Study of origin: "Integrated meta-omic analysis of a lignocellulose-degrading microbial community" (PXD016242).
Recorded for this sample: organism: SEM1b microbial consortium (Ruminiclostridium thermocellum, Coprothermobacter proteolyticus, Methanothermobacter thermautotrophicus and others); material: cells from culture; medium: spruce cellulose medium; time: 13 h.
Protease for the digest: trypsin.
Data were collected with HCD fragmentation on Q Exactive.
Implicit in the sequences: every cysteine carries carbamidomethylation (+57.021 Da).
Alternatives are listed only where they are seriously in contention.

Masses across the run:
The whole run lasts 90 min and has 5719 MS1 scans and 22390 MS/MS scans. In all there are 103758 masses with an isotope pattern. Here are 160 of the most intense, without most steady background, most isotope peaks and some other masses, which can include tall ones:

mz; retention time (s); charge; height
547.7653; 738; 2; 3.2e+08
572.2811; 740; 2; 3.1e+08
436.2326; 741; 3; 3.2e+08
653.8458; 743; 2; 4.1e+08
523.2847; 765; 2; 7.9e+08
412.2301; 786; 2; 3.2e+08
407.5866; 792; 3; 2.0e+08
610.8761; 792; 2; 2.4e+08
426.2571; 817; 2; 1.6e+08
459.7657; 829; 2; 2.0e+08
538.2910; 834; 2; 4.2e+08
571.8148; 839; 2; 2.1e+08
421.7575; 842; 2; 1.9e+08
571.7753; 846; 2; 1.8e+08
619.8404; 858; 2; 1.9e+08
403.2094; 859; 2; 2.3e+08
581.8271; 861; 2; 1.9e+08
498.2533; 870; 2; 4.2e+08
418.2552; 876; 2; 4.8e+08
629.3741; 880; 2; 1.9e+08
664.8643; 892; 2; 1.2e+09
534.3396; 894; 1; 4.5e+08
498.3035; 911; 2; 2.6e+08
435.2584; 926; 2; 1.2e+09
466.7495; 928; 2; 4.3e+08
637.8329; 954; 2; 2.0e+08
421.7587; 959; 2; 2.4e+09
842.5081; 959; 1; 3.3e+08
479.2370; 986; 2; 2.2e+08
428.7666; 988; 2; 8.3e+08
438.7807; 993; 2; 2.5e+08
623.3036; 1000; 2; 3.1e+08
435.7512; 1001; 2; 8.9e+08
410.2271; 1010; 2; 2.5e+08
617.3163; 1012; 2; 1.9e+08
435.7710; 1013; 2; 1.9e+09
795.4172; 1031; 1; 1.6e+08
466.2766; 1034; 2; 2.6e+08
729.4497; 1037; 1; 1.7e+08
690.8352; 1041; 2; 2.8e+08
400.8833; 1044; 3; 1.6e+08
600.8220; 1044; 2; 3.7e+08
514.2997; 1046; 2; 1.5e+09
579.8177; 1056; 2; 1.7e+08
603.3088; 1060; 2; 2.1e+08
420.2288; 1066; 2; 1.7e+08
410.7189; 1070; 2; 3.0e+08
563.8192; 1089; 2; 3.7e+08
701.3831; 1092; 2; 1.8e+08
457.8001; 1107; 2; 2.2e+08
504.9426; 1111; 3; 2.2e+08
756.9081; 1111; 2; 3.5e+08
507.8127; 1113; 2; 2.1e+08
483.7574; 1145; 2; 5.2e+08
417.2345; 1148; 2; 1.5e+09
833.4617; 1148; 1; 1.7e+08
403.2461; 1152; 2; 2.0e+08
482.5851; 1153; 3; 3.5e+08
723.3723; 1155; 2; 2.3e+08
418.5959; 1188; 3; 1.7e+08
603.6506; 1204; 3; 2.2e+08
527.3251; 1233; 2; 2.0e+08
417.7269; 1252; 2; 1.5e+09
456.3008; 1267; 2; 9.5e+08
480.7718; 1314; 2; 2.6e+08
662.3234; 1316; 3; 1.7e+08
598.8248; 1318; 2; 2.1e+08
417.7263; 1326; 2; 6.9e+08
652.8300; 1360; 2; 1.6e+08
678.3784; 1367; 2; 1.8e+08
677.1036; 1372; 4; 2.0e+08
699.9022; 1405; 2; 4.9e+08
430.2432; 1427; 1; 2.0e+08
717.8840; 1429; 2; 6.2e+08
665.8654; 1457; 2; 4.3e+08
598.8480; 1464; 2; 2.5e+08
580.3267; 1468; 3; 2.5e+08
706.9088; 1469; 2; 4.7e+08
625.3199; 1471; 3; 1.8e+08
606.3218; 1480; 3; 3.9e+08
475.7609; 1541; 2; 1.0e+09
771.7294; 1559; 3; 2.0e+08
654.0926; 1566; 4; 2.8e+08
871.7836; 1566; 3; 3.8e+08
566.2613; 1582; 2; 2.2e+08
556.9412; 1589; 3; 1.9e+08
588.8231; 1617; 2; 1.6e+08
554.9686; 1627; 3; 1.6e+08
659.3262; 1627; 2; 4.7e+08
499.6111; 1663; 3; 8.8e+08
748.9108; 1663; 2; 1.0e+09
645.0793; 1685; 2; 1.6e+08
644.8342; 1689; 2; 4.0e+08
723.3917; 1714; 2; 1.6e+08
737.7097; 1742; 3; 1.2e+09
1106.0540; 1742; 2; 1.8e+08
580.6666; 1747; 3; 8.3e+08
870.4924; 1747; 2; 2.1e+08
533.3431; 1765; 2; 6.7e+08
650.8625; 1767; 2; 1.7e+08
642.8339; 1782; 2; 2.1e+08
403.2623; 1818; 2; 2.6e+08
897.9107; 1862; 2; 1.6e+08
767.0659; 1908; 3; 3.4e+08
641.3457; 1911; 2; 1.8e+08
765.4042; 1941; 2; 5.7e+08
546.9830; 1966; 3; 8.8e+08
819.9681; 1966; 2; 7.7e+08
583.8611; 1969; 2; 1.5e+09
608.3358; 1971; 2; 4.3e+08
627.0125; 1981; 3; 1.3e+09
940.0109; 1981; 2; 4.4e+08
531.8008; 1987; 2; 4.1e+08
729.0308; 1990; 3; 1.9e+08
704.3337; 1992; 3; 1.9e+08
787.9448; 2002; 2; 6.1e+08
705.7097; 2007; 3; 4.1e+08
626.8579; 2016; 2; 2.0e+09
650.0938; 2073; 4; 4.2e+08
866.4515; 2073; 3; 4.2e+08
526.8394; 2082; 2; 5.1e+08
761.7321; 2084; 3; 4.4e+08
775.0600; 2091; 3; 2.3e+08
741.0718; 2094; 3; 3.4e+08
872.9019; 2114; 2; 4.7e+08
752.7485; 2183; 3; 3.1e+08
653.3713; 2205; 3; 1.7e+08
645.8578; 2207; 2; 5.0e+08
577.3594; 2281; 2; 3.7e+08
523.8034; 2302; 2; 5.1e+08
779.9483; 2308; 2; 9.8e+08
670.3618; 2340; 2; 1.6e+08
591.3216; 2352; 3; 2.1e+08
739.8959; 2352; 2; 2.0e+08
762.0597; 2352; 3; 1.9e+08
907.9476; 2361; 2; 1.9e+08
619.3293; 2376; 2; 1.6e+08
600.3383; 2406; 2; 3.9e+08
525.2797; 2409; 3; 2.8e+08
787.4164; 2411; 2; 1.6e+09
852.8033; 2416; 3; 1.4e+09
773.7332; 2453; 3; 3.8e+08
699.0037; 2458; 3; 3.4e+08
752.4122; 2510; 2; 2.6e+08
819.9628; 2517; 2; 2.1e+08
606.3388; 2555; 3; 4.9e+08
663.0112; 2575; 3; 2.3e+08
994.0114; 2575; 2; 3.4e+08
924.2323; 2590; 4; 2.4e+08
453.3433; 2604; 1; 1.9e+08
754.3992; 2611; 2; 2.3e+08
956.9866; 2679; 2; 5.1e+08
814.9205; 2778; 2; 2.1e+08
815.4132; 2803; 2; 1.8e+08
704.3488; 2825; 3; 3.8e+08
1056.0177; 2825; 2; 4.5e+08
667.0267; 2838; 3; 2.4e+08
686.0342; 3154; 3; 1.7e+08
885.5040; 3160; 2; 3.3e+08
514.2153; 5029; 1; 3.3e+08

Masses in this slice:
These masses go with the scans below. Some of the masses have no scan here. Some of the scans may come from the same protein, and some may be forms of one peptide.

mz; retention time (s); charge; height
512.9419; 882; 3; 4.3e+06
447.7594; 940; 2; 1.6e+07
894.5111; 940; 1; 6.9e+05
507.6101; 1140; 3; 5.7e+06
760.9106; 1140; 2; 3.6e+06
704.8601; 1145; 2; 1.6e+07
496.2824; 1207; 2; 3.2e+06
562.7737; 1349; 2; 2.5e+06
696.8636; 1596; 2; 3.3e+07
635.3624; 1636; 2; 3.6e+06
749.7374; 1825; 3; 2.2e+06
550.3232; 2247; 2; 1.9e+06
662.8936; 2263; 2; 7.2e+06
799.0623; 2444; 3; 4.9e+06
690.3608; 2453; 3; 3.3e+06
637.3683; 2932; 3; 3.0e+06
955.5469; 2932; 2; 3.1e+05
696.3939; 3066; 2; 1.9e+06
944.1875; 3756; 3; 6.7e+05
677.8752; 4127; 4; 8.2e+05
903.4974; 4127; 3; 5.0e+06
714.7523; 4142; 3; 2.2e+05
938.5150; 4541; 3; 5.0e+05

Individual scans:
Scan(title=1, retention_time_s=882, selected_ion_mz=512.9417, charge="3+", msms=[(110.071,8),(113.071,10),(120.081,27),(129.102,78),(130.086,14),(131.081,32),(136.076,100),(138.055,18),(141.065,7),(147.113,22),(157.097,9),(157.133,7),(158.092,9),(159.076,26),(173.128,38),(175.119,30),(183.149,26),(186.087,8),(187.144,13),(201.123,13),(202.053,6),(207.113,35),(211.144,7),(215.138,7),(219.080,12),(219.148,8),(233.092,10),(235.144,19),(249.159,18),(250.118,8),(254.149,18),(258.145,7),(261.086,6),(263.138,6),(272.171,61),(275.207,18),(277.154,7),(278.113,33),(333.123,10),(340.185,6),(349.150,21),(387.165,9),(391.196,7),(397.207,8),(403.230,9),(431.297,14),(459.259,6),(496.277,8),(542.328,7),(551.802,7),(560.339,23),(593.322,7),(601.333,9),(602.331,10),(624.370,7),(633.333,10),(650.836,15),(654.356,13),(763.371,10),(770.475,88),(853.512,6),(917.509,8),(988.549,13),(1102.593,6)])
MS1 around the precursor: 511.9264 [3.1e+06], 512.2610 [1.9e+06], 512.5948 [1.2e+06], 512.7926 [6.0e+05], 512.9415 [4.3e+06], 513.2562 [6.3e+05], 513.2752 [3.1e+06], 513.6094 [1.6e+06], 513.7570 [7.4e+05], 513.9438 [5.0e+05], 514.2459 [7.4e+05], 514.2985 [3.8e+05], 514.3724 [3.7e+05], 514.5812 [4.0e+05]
Leading candidate: unknown

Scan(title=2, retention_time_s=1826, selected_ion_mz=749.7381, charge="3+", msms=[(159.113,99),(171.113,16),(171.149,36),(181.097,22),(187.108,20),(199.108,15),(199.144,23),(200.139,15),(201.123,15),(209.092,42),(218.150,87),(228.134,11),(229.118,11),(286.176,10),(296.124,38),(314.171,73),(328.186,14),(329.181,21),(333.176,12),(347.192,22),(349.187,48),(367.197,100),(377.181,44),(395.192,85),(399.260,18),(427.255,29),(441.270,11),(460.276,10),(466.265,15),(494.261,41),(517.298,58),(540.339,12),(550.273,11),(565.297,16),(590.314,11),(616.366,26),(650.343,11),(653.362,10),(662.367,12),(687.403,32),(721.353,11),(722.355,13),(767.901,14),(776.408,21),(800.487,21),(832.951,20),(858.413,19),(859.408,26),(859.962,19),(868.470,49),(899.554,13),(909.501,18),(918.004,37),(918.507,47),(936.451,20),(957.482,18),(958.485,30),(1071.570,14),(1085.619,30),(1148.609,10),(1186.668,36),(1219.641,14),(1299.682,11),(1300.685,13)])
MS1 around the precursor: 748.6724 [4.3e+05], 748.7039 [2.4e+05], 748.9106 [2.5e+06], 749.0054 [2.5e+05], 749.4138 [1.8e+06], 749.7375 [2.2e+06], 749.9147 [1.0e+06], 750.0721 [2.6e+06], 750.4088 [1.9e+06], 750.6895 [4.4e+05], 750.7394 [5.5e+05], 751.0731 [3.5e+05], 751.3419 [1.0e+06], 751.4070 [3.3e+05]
Leading candidate: EPSVVAINNHTGEVLAVGIEAK
Confidence in the match: 0.99
Could also be: none found
Assignments: 159.113 = SV-CO internal, 171.113 = VA internal, 187.108 = SV internal, 199.108 = a2, 200.139 = y2-H2O, 201.123 = y2-NH3, 209.092 = b2-H2O, 218.150 = y2, 228.134 = IN internal, 229.118 = EV internal, 286.176 = SVV internal, 296.124 = b3-H2O, 329.181 = y3-H2O, 347.192 = y3, 395.192 = b4-H2O, 460.276 = y4, 494.261 = b5-H2O, 517.298 = y5, 565.297 = b6-H2O, 616.366 = y6, 653.362 = y13-H2O 2+, 662.367 = y13 2+, 687.403 = y7, 767.901 = y15-NH3 2+, 776.408 = y15 2+, 800.487 = y8, 832.951 = y16 2+, 859.962 = y17-NH3 2+, 868.470 = y17 2+, 899.554 = y9, 918.004 = y18 2+, 918.507 = y18 2+ isotope, 1085.619 = y11, 1186.668 = y12
Likely interfering peptide: VVDLIVHMASVDAK, 2+, precursor 748.91. Ions: 199.144 = b2, 314.171 = b3, 333.176 = y3, 427.255 = b4, 540.339 = b5, 590.314 = y6, 721.353 = y7, 858.413 = y8, 957.482 = y9

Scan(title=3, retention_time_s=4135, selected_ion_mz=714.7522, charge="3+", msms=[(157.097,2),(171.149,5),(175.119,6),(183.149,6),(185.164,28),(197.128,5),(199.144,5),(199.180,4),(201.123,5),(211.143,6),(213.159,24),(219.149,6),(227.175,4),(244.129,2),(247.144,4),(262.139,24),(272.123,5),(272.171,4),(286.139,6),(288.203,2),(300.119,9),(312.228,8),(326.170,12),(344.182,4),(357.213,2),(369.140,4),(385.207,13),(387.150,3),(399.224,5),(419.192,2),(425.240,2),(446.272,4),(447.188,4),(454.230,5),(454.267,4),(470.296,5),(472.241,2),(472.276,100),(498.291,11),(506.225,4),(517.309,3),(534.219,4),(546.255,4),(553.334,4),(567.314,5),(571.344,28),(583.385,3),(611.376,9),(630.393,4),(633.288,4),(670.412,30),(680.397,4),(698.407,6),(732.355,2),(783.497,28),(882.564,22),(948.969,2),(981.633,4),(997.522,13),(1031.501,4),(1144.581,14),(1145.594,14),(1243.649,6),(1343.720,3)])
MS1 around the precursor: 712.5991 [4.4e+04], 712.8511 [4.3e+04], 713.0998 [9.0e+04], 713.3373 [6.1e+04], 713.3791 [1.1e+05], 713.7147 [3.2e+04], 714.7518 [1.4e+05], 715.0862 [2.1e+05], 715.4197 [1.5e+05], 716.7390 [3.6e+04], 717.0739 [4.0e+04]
Leading candidate: no peptide assigned

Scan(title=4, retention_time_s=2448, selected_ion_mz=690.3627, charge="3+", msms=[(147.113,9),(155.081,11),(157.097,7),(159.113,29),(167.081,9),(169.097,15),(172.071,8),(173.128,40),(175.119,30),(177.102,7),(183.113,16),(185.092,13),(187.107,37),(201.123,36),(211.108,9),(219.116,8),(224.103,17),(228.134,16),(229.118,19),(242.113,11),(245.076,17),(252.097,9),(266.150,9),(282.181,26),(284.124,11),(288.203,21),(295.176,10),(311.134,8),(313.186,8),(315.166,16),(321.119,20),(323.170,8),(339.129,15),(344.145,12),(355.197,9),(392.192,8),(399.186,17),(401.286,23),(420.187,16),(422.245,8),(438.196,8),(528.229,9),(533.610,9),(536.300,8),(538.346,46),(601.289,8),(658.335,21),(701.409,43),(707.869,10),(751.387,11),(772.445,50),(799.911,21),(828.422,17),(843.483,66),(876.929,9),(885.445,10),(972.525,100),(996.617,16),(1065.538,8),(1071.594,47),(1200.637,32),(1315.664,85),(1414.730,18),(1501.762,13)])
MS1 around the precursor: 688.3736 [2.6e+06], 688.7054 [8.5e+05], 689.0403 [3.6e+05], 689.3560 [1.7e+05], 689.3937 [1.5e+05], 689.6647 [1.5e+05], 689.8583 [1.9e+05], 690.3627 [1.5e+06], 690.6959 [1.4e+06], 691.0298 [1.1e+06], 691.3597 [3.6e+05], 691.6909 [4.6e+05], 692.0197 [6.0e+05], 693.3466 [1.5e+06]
Leading candidate: VSLNGPSVDEVEAAYHLLR
Confidence in the match: 0.99
Could also be: none found
Assignments: 155.081 = GP internal, 157.097 = PS-CO internal, 159.113 = a2, 167.081 = PS-H2O internal, 169.097 = b2-H2O, 172.071 = NG internal, 173.128 = SL-CO internal, 175.119 = y1, 183.113 = SL-H2O internal, 185.092 = PS internal, 187.107 = b2, 201.123 = SL internal, 211.108 = EV-H2O internal, 224.103 = GPS-H2O internal, 228.134 = LN internal, 229.118 = EV internal, 242.113 = GPS internal, 245.076 = DE internal, 282.181 = b3-H2O, 288.203 = y2, 315.166 = SLN internal, 344.145 = VDE internal, 399.186 = PSVD internal, 401.286 = y3, 422.245 = y7 2+, 528.229 = PSVDE internal, 536.300 = y9 2+, 538.346 = y4, 658.335 = y11 2+, 701.409 = y5, 707.869 = y12 2+, 751.387 = y13 2+, 772.445 = y6, 799.911 = y14 2+, 828.422 = y15 2+, 843.483 = y7, 876.929 = y16-NH3 2+, 885.445 = y16 2+, 972.525 = y8, 1071.594 = y9, 1200.637 = y10, 1315.664 = y11, 1414.730 = y12, 1501.762 = y13

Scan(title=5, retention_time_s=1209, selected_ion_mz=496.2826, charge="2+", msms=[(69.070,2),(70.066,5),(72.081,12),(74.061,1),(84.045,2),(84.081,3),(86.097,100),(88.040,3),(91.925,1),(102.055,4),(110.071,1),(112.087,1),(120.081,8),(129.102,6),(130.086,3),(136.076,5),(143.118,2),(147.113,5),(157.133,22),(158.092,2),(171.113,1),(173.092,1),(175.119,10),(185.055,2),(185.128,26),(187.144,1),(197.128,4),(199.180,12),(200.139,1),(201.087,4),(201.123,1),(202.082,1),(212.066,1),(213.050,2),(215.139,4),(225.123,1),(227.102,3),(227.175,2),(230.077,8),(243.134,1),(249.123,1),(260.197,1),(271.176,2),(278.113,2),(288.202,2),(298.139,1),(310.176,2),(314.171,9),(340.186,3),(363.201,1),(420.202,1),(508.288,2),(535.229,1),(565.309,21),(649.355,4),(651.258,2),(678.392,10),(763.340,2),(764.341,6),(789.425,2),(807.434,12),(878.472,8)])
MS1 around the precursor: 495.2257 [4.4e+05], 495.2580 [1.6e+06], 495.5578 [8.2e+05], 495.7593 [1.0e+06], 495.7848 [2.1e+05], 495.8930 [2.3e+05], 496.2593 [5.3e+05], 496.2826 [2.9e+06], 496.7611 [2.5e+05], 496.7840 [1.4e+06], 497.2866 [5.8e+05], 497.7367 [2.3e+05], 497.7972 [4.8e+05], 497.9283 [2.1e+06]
Leading candidate: IAEIGGYIR
Confidence in the match: 0.99
Could also be: none found
Assignments: 84.045 = imm(E-H2O), 86.097 = imm(L/I), 102.055 = imm(E), 112.087 = imm(R-NH3), 136.076 = imm(Y), 143.118 = IG-CO internal, 157.133 = a2, 158.092 = y1-NH3, 171.113 = IG internal, 173.092 = AE-CO internal, 175.119 = y1, 185.128 = b2, 201.087 = AE internal, 215.139 = EI-CO internal, 225.123 = EI-H2O internal, 243.134 = EI internal, 271.176 = y2-NH3, 278.113 = GGY internal, 288.202 = y2, 314.171 = b3, 508.288 = y4, 565.309 = y5, 678.392 = y6, 789.425 = y7-H2O, 807.434 = y7, 878.472 = y8

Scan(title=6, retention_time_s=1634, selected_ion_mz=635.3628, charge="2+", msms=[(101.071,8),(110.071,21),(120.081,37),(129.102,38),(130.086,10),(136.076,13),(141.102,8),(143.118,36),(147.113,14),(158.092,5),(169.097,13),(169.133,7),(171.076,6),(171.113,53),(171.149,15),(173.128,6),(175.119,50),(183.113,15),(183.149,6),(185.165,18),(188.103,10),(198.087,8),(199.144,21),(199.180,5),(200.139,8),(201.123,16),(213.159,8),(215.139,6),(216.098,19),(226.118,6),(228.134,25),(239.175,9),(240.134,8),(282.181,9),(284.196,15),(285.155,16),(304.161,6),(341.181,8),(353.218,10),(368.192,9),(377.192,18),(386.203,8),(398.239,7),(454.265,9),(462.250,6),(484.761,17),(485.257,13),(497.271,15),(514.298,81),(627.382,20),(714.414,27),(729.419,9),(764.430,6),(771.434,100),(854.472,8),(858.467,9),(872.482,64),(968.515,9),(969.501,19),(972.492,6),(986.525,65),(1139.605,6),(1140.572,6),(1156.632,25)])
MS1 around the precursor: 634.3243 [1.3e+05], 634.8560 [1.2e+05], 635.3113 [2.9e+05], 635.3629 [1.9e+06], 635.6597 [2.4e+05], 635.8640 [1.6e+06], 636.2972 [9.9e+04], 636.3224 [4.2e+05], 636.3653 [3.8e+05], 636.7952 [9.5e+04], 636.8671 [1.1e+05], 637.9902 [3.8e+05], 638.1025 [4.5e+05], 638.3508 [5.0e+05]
Leading candidate: IGLNTGSLPLER
Confidence in the match: 0.99
Could also be: none found
Assignments: 143.118 = a2, 158.092 = y1-NH3, 171.113 = b2, 173.128 = SL-CO internal, 175.119 = y1, 183.113 = SL-H2O internal, 188.103 = NT-CO internal, 198.087 = NT-H2O internal, 200.139 = LN-CO internal, 201.123 = SL internal, 216.098 = NT internal, 228.134 = LN internal, 284.196 = b3, 285.155 = GLN internal, 304.161 = y2, 386.203 = GLNT internal, 398.239 = b4, 484.761 = y9-H2O 2+, 485.257 = y9-NH3 2+, 497.271 = y4-NH3, 514.298 = y4, 627.382 = y5, 714.414 = y6, 771.434 = y7, 854.472 = y8-H2O, 872.482 = y8, 968.515 = y9-H2O, 969.501 = y9-NH3, 986.525 = y9, 1139.605 = y11-NH3, 1156.632 = y11

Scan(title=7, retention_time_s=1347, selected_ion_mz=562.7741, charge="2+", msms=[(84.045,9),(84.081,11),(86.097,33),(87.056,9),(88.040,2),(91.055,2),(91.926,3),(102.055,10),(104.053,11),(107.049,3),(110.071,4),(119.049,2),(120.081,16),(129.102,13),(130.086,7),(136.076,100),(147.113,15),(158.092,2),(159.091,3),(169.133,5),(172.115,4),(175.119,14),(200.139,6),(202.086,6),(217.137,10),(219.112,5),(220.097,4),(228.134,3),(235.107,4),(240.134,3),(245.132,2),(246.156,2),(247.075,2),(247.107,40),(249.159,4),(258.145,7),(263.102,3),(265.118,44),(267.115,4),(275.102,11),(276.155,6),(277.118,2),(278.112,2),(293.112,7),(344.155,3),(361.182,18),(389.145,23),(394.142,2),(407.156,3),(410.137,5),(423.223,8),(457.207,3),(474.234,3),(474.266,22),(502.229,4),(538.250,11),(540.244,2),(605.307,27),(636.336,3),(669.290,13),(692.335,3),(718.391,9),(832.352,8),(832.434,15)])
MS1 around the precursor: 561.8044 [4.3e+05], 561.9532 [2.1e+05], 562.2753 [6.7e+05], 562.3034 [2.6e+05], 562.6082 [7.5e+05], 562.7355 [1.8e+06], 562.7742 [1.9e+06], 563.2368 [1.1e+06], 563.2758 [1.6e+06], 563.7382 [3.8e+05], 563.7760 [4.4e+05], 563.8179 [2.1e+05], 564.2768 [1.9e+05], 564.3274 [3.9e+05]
Leading candidate: EYNLMIGER
Confidence in the match: 0.99
Could also be: none found
Assignments: 84.045 = imm(E-H2O), 86.097 = imm(L/I), 87.056 = imm(N), 102.055 = a1, 104.053 = imm(M), 136.076 = imm(Y), 158.092 = y1-NH3, 175.119 = y1, 200.139 = NL-CO internal, 217.137 = LM-CO internal, 228.134 = NL internal, 245.132 = LM internal, 265.118 = a2, 275.102 = b2-H2O, 278.112 = YN internal, 293.112 = b2, 344.155 = y3-NH3, 361.182 = y3, 389.145 = b3-H2O, 407.156 = b3, 474.266 = y4, 502.229 = b4-H2O, 605.307 = y5, 718.391 = y6, 832.434 = y7

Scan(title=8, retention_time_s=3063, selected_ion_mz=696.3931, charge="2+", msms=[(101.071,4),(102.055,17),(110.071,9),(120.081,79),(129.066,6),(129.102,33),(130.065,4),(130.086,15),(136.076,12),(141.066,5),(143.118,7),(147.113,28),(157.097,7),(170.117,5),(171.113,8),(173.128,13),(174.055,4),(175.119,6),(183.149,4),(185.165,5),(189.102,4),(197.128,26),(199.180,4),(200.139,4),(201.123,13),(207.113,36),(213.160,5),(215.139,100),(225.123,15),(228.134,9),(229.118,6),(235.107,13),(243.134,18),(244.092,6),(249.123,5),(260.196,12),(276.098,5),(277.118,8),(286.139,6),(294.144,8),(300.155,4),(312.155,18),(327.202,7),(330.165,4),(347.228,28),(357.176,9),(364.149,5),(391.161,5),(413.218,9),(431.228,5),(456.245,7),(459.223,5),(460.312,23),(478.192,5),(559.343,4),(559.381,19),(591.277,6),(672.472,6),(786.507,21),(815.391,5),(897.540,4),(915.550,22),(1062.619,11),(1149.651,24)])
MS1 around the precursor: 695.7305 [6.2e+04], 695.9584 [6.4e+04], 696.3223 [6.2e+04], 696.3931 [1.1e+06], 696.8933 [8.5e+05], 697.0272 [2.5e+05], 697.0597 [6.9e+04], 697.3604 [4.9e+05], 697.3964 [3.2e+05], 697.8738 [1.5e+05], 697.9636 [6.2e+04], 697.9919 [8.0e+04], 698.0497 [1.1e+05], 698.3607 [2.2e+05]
Leading candidate: ELSFENIVLSIK
Confidence in the match: 0.99
Could also be: none found
Assignments: 102.055 = a1, 120.081 = imm(F), 129.102 = y1-H2O, 130.086 = y1-NH3, 147.113 = y1, 173.128 = LS-CO internal, 185.165 = IV-CO internal, 200.139 = NI-CO internal, 201.123 = LS internal, 207.113 = SF-CO internal, 213.160 = IV internal, 215.139 = a2, 225.123 = b2-H2O, 228.134 = NI internal, 235.107 = SF internal, 243.134 = b2, 244.092 = EN internal, 249.123 = FE-CO internal, 260.196 = y2, 277.118 = FE internal, 312.155 = b3-H2O, 327.202 = NIV internal, 330.165 = b3, 347.228 = y3, 357.176 = ENI internal, 364.149 = SFE internal, 391.161 = FEN internal, 456.245 = ENIV internal, 459.223 = b4-H2O, 460.312 = y4, 478.192 = SFEN internal, 559.381 = y5, 786.507 = y7, 815.391 = b7-H2O, 897.540 = y8-H2O, 915.550 = y8, 1062.619 = y9, 1149.651 = y10

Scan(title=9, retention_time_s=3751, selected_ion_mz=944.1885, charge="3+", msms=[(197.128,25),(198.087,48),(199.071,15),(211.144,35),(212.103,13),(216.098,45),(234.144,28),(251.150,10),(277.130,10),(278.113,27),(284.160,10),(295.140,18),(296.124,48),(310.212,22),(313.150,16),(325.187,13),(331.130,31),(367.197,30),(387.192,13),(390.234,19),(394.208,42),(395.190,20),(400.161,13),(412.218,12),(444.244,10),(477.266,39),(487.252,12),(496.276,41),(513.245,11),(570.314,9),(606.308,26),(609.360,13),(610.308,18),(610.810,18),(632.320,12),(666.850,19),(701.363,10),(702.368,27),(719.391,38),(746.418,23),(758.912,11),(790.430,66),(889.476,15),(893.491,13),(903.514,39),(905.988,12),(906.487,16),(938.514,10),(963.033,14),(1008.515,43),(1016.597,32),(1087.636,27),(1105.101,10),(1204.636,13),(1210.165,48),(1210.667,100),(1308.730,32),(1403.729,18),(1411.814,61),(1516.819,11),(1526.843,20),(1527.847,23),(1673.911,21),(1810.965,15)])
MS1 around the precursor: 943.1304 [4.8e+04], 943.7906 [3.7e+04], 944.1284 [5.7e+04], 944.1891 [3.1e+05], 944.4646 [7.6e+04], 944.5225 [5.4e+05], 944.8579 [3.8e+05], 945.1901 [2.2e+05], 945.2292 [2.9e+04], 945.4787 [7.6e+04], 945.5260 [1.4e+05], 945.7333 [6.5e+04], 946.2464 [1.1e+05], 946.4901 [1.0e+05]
Leading candidate: QSPVPLVADIHFDPNLALIALESGVSK
Confidence in the match: 0.99
Could also be: none found
Assignments: 197.128 = PV internal, 198.087 = b2-H2O, 199.071 = b2-NH3, 211.144 = PL internal, 212.103 = PN internal, 216.098 = b2, 234.144 = y2, 251.150 = IH internal, 284.160 = SPV internal, 295.140 = b3-H2O, 296.124 = b3-NH3, 310.212 = VPL internal, 313.150 = b3, 325.187 = PNL internal, 390.234 = y4, 394.208 = b4-H2O, 395.190 = b4-NH3, 400.161 = HFD internal, 412.218 = b4, 477.266 = y5, 496.276 = PLVAD internal, 513.245 = DIHF internal, 570.314 = b11-H2O 2+, 606.308 = y6, 609.360 = PLVADI internal, 701.363 = b13-H2O 2+, 702.368 = y7-NH3, 719.391 = y7, 790.430 = y8, 889.476 = b9-H2O, 903.514 = y9, 905.988 = y17 2+, 906.487 = y17 2+ isotope, 938.514 = precursor-NH3 3+, 1016.597 = y10, 1087.636 = y11, 1105.101 = y21 2+, 1210.165 = y23 2+, 1210.667 = y23 2+ isotope, 1411.814 = y14, 1526.843 = y15, 1527.847 = y15 isotope, 1673.911 = y16, 1810.965 = y17

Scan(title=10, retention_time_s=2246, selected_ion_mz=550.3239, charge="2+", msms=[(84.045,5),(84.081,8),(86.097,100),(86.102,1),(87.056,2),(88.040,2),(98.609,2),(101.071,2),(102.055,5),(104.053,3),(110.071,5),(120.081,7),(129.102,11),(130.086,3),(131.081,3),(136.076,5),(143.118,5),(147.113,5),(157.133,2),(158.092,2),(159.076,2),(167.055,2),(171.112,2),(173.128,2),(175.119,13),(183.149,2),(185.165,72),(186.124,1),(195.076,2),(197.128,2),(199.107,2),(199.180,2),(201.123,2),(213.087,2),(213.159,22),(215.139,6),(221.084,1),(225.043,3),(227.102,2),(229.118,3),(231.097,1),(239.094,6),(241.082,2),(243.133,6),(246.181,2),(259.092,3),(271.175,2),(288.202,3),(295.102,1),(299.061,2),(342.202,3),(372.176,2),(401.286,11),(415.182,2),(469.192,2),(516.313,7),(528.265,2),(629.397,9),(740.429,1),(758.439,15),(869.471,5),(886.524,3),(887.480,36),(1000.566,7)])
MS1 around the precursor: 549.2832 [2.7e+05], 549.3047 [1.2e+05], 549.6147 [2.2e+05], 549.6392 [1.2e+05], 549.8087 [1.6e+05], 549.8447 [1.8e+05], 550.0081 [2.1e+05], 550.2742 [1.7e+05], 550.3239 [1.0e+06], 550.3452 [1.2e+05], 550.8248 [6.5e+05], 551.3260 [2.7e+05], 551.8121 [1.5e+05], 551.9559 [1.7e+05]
Leading candidate: not identified

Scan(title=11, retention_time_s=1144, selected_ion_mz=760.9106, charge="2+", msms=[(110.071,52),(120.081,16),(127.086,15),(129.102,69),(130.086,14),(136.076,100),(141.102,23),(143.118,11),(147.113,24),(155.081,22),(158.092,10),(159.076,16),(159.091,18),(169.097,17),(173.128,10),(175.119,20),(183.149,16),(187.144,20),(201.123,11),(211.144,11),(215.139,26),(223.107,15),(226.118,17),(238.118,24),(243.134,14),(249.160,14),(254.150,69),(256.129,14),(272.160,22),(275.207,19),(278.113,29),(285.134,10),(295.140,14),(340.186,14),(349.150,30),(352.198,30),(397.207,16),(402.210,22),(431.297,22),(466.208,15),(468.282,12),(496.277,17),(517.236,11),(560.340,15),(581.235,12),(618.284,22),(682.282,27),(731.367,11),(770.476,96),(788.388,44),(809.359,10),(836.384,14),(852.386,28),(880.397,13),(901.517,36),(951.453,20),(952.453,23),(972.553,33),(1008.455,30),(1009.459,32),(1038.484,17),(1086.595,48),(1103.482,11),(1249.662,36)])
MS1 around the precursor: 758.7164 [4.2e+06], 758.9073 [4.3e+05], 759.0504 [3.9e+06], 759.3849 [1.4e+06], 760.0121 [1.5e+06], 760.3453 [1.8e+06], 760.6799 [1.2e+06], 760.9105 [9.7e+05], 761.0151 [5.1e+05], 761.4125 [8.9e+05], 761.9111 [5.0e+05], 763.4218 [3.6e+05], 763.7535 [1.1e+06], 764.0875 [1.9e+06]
Leading candidate: ASIYNAMPVE[+14.0157]GVKK
Confidence in the match: 0.45
Could also be: none found
Assignments: 129.102 = y1-H2O, 130.086 = y1-NH3, 136.076 = imm(Y), 147.113 = y1, 159.076 = b2, 254.150 = b3-H2O, 272.160 = b3, 275.207 = y2, 340.186 = PVE[+14.0157] internal, 349.150 = YNA internal, 397.207 = PVE[+14.0157]G internal, 431.297 = y4, 496.277 = PVE[+14.0157]GV internal, 770.476 = y7, 901.517 = y8, 972.553 = y9, 1086.595 = y10, 1249.662 = y11

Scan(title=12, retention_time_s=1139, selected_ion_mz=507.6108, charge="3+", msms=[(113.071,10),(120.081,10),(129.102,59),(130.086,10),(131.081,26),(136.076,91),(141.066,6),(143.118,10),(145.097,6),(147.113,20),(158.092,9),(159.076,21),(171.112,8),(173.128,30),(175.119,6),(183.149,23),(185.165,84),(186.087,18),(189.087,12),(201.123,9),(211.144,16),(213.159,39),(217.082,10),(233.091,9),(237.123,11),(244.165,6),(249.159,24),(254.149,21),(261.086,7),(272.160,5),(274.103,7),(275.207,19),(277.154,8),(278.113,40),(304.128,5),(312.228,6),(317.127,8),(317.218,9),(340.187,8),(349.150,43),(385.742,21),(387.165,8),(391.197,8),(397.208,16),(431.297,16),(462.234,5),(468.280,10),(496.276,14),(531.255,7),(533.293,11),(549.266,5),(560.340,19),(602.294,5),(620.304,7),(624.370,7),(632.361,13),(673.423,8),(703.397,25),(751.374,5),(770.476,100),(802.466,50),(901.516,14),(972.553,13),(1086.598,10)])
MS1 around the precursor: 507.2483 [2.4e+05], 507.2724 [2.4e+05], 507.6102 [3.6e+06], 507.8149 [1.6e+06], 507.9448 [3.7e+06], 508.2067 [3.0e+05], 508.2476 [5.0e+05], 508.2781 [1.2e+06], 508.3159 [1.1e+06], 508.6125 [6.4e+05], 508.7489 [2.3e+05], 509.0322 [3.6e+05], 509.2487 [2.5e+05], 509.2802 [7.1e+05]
Leading candidate: ASIYNAMPVE[+14.0157]GVKK
Confidence in the match: 0.35
Could also be: none found
Assignments: 129.102 = y1-H2O, 130.086 = y1-NH3, 131.081 = a2, 136.076 = imm(Y), 141.066 = b2-H2O, 147.113 = y1, 159.076 = b2, 244.165 = a3, 254.149 = b3-H2O, 272.160 = b3, 275.207 = y2, 317.127 = NAM internal, 340.187 = PVE[+14.0157] internal, 349.150 = YNA internal, 385.742 = y7 2+, 391.197 = IYN internal, 397.208 = PVE[+14.0157]G internal, 431.297 = y4, 462.234 = IYNA internal, 496.276 = PVE[+14.0157]GV internal, 531.255 = b5-H2O, 549.266 = b5, 602.294 = b6-H2O, 620.304 = b6, 624.370 = PVE[+14.0157]GVK internal, 673.423 = y6, 770.476 = y7, 901.516 = y8, 972.553 = y9, 1086.598 = y10

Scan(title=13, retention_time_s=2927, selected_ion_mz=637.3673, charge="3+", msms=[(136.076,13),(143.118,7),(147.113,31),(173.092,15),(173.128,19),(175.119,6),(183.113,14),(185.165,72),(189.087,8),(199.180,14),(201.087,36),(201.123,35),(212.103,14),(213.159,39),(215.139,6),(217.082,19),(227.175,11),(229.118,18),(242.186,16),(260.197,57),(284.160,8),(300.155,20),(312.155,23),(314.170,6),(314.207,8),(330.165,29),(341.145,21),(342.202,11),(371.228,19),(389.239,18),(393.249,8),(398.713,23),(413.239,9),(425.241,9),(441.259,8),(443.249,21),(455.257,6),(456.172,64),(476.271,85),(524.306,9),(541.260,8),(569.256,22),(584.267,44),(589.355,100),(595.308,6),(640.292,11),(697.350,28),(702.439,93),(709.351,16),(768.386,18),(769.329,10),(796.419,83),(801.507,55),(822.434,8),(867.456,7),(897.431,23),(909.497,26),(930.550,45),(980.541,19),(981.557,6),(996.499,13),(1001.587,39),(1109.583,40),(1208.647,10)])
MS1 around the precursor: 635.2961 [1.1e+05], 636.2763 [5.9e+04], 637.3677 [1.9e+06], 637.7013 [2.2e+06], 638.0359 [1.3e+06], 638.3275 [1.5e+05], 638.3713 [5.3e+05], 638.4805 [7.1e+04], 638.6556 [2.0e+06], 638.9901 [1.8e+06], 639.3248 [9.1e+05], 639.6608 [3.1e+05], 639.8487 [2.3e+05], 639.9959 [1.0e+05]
Leading candidate: VIKPNEDIAEVILSELK
Confidence in the match: 0.99
Could also be: none found
Assignments: 147.113 = y1, 173.092 = AE-CO internal, 173.128 = LS-CO internal, 183.113 = LS-H2O internal, 185.165 = a2, 189.087 = SE-CO internal, 199.180 = IL-CO internal, 201.087 = AE internal, 201.123 = LS internal, 212.103 = PN internal, 213.159 = b2, 217.082 = SE internal, 227.175 = IL internal, 229.118 = DI internal, 242.186 = y2-H2O, 260.197 = y2, 300.155 = DIA internal, 312.155 = LSE-H2O internal, 314.170 = IAE internal, 314.207 = ILS internal, 330.165 = LSE internal, 341.145 = PNE internal, 342.202 = EVI internal, 371.228 = y3-H2O, 389.239 = y3, 398.713 = b7 2+, 413.239 = IAEV internal, 443.249 = ILSE internal, 455.257 = b8 2+, 456.172 = PNED internal, 476.271 = y4, 569.256 = PNEDI internal, 589.355 = y5, 640.292 = PNEDIA internal, 702.439 = y6, 796.419 = b7, 801.507 = y7, 909.497 = b8, 930.550 = y8, 980.541 = b9, 1001.587 = y9, 1109.583 = b10, 1208.647 = b11

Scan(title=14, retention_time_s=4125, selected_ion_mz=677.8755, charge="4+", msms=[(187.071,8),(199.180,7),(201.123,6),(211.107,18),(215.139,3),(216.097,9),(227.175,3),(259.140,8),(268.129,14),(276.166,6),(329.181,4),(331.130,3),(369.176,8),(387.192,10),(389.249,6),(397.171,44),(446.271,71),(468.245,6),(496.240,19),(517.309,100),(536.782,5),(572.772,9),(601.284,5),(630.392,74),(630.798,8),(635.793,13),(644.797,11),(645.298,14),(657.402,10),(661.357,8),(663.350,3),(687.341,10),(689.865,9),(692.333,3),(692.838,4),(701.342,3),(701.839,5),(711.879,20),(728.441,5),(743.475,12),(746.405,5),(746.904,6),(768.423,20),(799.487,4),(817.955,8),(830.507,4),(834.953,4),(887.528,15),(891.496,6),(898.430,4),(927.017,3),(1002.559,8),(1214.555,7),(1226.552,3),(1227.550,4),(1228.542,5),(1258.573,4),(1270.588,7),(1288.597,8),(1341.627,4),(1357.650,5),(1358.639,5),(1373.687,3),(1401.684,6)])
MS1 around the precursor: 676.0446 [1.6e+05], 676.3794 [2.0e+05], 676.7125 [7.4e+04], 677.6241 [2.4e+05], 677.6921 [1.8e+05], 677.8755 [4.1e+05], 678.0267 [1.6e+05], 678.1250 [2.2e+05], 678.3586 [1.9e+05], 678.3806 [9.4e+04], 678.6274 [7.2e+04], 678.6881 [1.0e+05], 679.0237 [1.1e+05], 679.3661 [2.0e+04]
Leading candidate: TNIIDLNAALEELRQDVAAGAQLIR via the M+1 peak
Confidence in the match: 0.85
Could also be: none found
Assignments: 216.097 = b2, 329.181 = b3, 657.402 = y6, 728.441 = y7, 834.953 = y15 2+, 891.496 = y16 2+, 927.017 = y17 2+

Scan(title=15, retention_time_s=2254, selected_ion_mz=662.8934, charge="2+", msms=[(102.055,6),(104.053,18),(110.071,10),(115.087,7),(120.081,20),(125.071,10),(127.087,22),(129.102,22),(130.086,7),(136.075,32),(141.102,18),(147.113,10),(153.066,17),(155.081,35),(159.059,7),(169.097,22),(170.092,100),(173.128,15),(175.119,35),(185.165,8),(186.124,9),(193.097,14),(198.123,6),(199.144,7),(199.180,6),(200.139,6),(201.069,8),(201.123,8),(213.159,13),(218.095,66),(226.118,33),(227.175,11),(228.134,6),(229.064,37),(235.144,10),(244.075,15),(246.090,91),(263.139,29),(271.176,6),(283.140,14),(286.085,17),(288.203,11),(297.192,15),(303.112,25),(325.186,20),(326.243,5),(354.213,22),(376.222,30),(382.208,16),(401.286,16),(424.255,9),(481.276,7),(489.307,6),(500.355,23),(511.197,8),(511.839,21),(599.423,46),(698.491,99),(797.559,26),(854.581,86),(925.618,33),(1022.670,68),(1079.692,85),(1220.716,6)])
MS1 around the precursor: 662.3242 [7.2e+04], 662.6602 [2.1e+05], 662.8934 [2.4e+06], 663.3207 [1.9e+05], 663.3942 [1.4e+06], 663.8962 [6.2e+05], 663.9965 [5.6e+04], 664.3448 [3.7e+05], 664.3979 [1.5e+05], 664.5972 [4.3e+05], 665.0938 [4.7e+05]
Leading candidate: NMGPAGVVVVIVR[+14.0157]
Confidence in the match: 0.25
Could also be: none found
Assignments: 104.053 = imm(M), 127.087 = GP-CO internal, 141.102 = PA-CO internal, 155.081 = GP internal, 169.097 = PA internal, 185.165 = VI-CO internal, 199.144 = VV internal, 213.159 = VI internal, 218.095 = a2, 226.118 = GPA internal, 228.134 = AGV internal, 229.064 = b2-NH3, 246.090 = b2, 271.176 = y2-NH3, 283.140 = GPAG internal, 286.085 = b3-NH3, 288.203 = y2, 303.112 = b3, 325.186 = PAGV internal, 401.286 = y3, 424.255 = PAGVV internal, 500.355 = y4, 511.197 = b6-NH3, 511.839 = y10 2+, 599.423 = y5, 698.491 = y6, 797.559 = y7, 854.581 = y8, 925.618 = y9, 1022.670 = y10, 1079.692 = y11

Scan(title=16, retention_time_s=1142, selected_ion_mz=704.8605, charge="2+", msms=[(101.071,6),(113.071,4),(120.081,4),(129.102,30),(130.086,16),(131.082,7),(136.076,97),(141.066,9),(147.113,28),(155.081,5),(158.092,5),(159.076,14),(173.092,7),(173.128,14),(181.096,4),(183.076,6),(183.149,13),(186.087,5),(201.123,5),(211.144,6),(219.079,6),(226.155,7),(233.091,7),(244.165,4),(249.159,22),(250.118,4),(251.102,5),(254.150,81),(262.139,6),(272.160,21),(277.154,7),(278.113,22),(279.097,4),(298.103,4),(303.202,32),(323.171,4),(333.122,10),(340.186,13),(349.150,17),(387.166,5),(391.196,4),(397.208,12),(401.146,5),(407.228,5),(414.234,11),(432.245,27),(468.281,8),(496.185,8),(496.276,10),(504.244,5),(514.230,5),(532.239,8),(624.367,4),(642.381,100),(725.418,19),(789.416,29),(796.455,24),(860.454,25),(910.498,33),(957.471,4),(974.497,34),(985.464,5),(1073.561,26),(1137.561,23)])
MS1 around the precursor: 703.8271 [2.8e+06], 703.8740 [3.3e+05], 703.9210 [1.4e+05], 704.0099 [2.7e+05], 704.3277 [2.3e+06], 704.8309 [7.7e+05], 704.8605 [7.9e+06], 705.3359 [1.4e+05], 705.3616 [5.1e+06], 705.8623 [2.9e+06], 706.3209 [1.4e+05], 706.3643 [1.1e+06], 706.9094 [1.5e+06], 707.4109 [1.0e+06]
Leading candidate: no reliable match

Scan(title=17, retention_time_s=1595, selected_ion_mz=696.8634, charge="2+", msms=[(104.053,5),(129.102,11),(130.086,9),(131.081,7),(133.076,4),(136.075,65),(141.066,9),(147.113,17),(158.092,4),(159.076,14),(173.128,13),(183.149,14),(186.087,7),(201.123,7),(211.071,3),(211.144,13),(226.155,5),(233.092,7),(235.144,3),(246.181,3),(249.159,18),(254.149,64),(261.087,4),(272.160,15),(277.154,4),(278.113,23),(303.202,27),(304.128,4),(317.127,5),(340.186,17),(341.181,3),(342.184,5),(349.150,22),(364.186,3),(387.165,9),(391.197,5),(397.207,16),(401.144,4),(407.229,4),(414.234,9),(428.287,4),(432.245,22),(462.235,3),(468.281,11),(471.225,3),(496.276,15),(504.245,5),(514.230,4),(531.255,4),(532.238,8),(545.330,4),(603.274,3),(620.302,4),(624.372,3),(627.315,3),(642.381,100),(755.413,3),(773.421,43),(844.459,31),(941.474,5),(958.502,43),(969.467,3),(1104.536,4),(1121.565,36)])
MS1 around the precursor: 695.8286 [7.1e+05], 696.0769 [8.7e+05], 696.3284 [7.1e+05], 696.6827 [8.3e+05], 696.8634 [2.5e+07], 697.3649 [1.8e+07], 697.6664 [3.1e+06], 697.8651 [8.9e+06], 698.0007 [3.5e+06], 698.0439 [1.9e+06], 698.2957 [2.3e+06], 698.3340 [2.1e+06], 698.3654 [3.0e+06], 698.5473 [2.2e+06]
Leading candidate: unknown

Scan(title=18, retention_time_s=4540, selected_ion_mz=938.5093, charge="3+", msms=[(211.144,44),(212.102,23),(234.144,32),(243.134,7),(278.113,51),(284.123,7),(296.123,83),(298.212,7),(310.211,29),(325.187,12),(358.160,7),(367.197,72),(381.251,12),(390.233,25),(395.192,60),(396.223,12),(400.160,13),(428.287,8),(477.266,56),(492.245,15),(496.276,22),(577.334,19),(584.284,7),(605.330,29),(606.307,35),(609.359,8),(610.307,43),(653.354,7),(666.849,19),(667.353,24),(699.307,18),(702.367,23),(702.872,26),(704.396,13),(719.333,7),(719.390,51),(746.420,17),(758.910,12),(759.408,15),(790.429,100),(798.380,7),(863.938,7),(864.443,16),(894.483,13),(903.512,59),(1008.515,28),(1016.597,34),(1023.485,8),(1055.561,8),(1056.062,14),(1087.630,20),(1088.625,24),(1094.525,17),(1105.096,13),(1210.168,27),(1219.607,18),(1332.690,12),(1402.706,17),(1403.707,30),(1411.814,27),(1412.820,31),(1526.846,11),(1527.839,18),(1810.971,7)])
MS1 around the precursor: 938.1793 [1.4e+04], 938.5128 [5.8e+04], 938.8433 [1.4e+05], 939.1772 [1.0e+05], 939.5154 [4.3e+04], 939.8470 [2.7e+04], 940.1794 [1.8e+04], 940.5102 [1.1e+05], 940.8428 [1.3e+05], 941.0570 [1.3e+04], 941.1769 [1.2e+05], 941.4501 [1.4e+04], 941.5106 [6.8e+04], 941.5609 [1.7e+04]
Against scan 9, this peptide measures about 17.04 Da lighter. Shared peaks include scan 9's y9, y10, y11, y14, y15, y17, y21 2+ and y23 2+.
Leading candidate: [-17.0265]-QSPVPLVADIHFDPNLALIALESGVSK
Confidence in the match: 0.99
Could also be: none found
Assignments: 211.144 = PL internal, 212.102 = PN internal, 234.144 = y2, 243.134 = LE internal, 278.113 = b3-H2O, 296.123 = b3, 298.212 = LAL internal, 310.211 = VPL internal, 325.187 = PNL internal, 367.197 = a4, 381.251 = PLVA internal, 390.233 = y4, 395.192 = b4, 396.223 = PNLA internal, 400.160 = HFD internal, 477.266 = y5, 492.245 = b5, 496.276 = PLVAD internal, 577.334 = a6, 605.330 = b6, 606.307 = y6, 609.359 = PLVADI internal, 702.367 = y7-NH3, 704.396 = b7, 719.390 = y7, 790.429 = y8, 863.938 = b16 2+, 903.512 = y9, 1016.597 = y10, 1055.561 = y20 2+, 1056.062 = y20 2+ isotope, 1087.630 = y11, 1088.625 = y11 isotope, 1105.096 = y21 2+, 1210.168 = y23 2+, 1402.706 = b13, 1411.814 = y14, 1412.820 = y14 isotope, 1526.846 = y15, 1527.839 = y15 isotope, 1810.971 = y17

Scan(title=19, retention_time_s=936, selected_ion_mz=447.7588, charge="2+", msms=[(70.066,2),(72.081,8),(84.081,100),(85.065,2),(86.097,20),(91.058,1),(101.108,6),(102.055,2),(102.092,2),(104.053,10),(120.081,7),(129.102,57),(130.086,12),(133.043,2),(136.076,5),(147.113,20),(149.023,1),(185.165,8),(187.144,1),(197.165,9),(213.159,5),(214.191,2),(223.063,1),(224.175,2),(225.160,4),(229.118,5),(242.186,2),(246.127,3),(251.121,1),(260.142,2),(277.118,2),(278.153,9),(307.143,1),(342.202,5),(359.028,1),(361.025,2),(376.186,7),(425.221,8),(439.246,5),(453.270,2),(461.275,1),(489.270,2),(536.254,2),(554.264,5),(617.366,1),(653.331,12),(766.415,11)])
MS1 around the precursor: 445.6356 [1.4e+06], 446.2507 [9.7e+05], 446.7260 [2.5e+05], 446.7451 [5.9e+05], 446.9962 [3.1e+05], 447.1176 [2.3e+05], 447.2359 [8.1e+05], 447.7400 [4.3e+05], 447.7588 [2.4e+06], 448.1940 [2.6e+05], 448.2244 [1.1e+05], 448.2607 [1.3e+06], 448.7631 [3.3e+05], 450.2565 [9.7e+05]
Leading candidate: KLVEFMK
Confidence in the match: 0.99
Could also be: none found
Assignments: 72.081 = imm(V), 84.081 = imm(K-NH3), 86.097 = imm(L/I), 101.108 = a1, 102.055 = imm(E), 104.053 = imm(M), 120.081 = imm(F), 129.102 = y1-H2O, 130.086 = y1-NH3, 147.113 = y1, 214.191 = a2, 224.175 = b2-H2O, 225.160 = b2-NH3, 242.186 = b2, 260.142 = y2-H2O, 278.153 = y2, 342.202 = LVE internal, 376.186 = VEF internal, 425.221 = y3, 439.246 = precursor-NH3 2+, 453.270 = b4-NH3, 489.270 = LVEF internal, 536.254 = y4-H2O, 554.264 = y4, 617.366 = b5, 653.331 = y5, 766.415 = y6

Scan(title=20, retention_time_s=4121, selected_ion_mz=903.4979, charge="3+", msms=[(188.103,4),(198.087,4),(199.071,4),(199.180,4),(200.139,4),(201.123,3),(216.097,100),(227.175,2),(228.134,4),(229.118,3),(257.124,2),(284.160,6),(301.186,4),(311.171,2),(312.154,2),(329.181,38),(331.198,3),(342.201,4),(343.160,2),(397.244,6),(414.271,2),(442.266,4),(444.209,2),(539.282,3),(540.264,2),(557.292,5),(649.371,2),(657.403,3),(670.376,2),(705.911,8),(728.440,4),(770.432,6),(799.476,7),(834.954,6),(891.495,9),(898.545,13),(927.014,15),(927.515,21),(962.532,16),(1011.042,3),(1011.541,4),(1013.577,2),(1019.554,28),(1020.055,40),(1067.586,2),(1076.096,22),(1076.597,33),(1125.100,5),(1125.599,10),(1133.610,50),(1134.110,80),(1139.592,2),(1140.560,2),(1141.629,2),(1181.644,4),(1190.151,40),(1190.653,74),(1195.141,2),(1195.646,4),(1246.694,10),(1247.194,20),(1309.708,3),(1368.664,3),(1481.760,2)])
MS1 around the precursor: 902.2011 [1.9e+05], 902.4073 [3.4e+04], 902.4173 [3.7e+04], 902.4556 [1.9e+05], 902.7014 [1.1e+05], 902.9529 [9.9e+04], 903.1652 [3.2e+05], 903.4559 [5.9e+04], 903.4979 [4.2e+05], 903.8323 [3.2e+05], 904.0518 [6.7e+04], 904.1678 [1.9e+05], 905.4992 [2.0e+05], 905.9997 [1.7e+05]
Leading candidate: TNIIDLNAALEELRQDVAAGAQLIR via the M+1 peak
Confidence in the match: 0.99
Could also be: none found
Assignments: 188.103 = a2, 198.087 = b2-H2O, 199.071 = b2-NH3, 199.180 = II-CO internal, 200.139 = NI-CO internal, 201.123 = ID-CO internal, 216.097 = b2, 227.175 = II internal, 228.134 = NI internal, 229.118 = ID internal, 257.124 = NAA internal, 301.186 = a3, 311.171 = b3-H2O, 312.154 = b3-NH3, 329.181 = b3, 342.201 = IID internal, 343.160 = DLN internal, 414.271 = a4, 442.266 = b4, 539.282 = b5-H2O, 540.264 = b5-NH3, 557.292 = b5, 649.371 = y12 2+, 657.403 = y6, 670.376 = b6, 705.911 = y13 2+, 728.440 = y7, 770.432 = y14 2+, 799.476 = y8, 834.954 = y15 2+, 891.495 = y16 2+, 898.545 = y9, 927.014 = y17 2+, 927.515 = y17 2+ isotope, 962.532 = y18 2+, 1011.042 = y19-NH3 2+, 1011.541 = y19-NH3 2+ isotope, 1013.577 = y10, 1019.554 = y19 2+, 1020.055 = y19 2+ isotope, 1067.586 = y20-NH3 2+, 1076.096 = y20 2+, 1076.597 = y20 2+ isotope, 1125.100 = y21-NH3 2+, 1125.599 = y21-NH3 2+ isotope, 1133.610 = y21 2+, 1134.110 = y21 2+ isotope, 1141.629 = y11, 1181.644 = y22-NH3 2+, 1190.151 = y22 2+, 1190.653 = y22 2+ isotope, 1246.694 = y23 2+, 1247.194 = y23 2+ isotope

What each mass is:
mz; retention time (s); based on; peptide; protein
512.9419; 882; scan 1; unknown; -
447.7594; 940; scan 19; KLVEFMK; serC
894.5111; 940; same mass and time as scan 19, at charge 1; KLVEFMK; serC
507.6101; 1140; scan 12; ASIYNAMPVE[+14.0157]GVKK (only a guess); serC, if the peptide is right
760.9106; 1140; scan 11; ASIYNAMPVE[+14.0157]GVKK (only a guess); serC, if the peptide is right
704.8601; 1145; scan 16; unknown; -
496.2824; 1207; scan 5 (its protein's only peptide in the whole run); IAEIGGYIR; hppA (rests on one peptide)
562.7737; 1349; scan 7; EYNLMIGER; mreB
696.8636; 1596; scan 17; unknown; -
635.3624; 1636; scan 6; IGLNTGSLPLER; ispG
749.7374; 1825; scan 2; EPSVVAINNHTGEVLAVGIEAK; mreB
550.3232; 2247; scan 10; unknown; -
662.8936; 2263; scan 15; NMGPAGVVVVIVR[+14.0157] (only a guess); serC, if the peptide is right
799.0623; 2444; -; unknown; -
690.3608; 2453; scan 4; VSLNGPSVDEVEAAYHLLR; ispG
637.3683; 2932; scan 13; VIKPNEDIAEVILSELK; ispG
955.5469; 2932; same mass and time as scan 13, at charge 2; VIKPNEDIAEVILSELK; ispG
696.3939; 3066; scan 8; ELSFENIVLSIK; ispG
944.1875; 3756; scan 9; QSPVPLVADIHFDPNLALIALESGVSK; ispG
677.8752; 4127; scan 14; TNIIDLNAALEELRQDVAAGAQLIR via the M+1 peak; ispG
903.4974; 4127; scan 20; TNIIDLNAALEELRQDVAAGAQLIR via the M+1 peak; ispG
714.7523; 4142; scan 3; unknown; -
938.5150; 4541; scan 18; [-17.0265]-QSPVPLVADIHFDPNLALIALESGVSK; ispG

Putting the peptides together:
- Scans 2 and 7: 2 peptides of Cell shape-determining protein MreB (mreB, L7VH69, Thermoclostridium stercorarium). These scans cover residues 28-49 and 193-201 of its 338 residues.
- Scans 4, 6, 8, 9, 13, 14, 18 and 20: 6 peptides of 4-hydroxy-3-methylbut-2-en-1-yl diphosphate synthase (flavodoxin) (ispG, B5Y8J6, Coprothermobacter proteolyticus). These scans cover residues 32-56, 74-100, 130-141, 165-176, 233-251 and 333-349 of its 357 residues.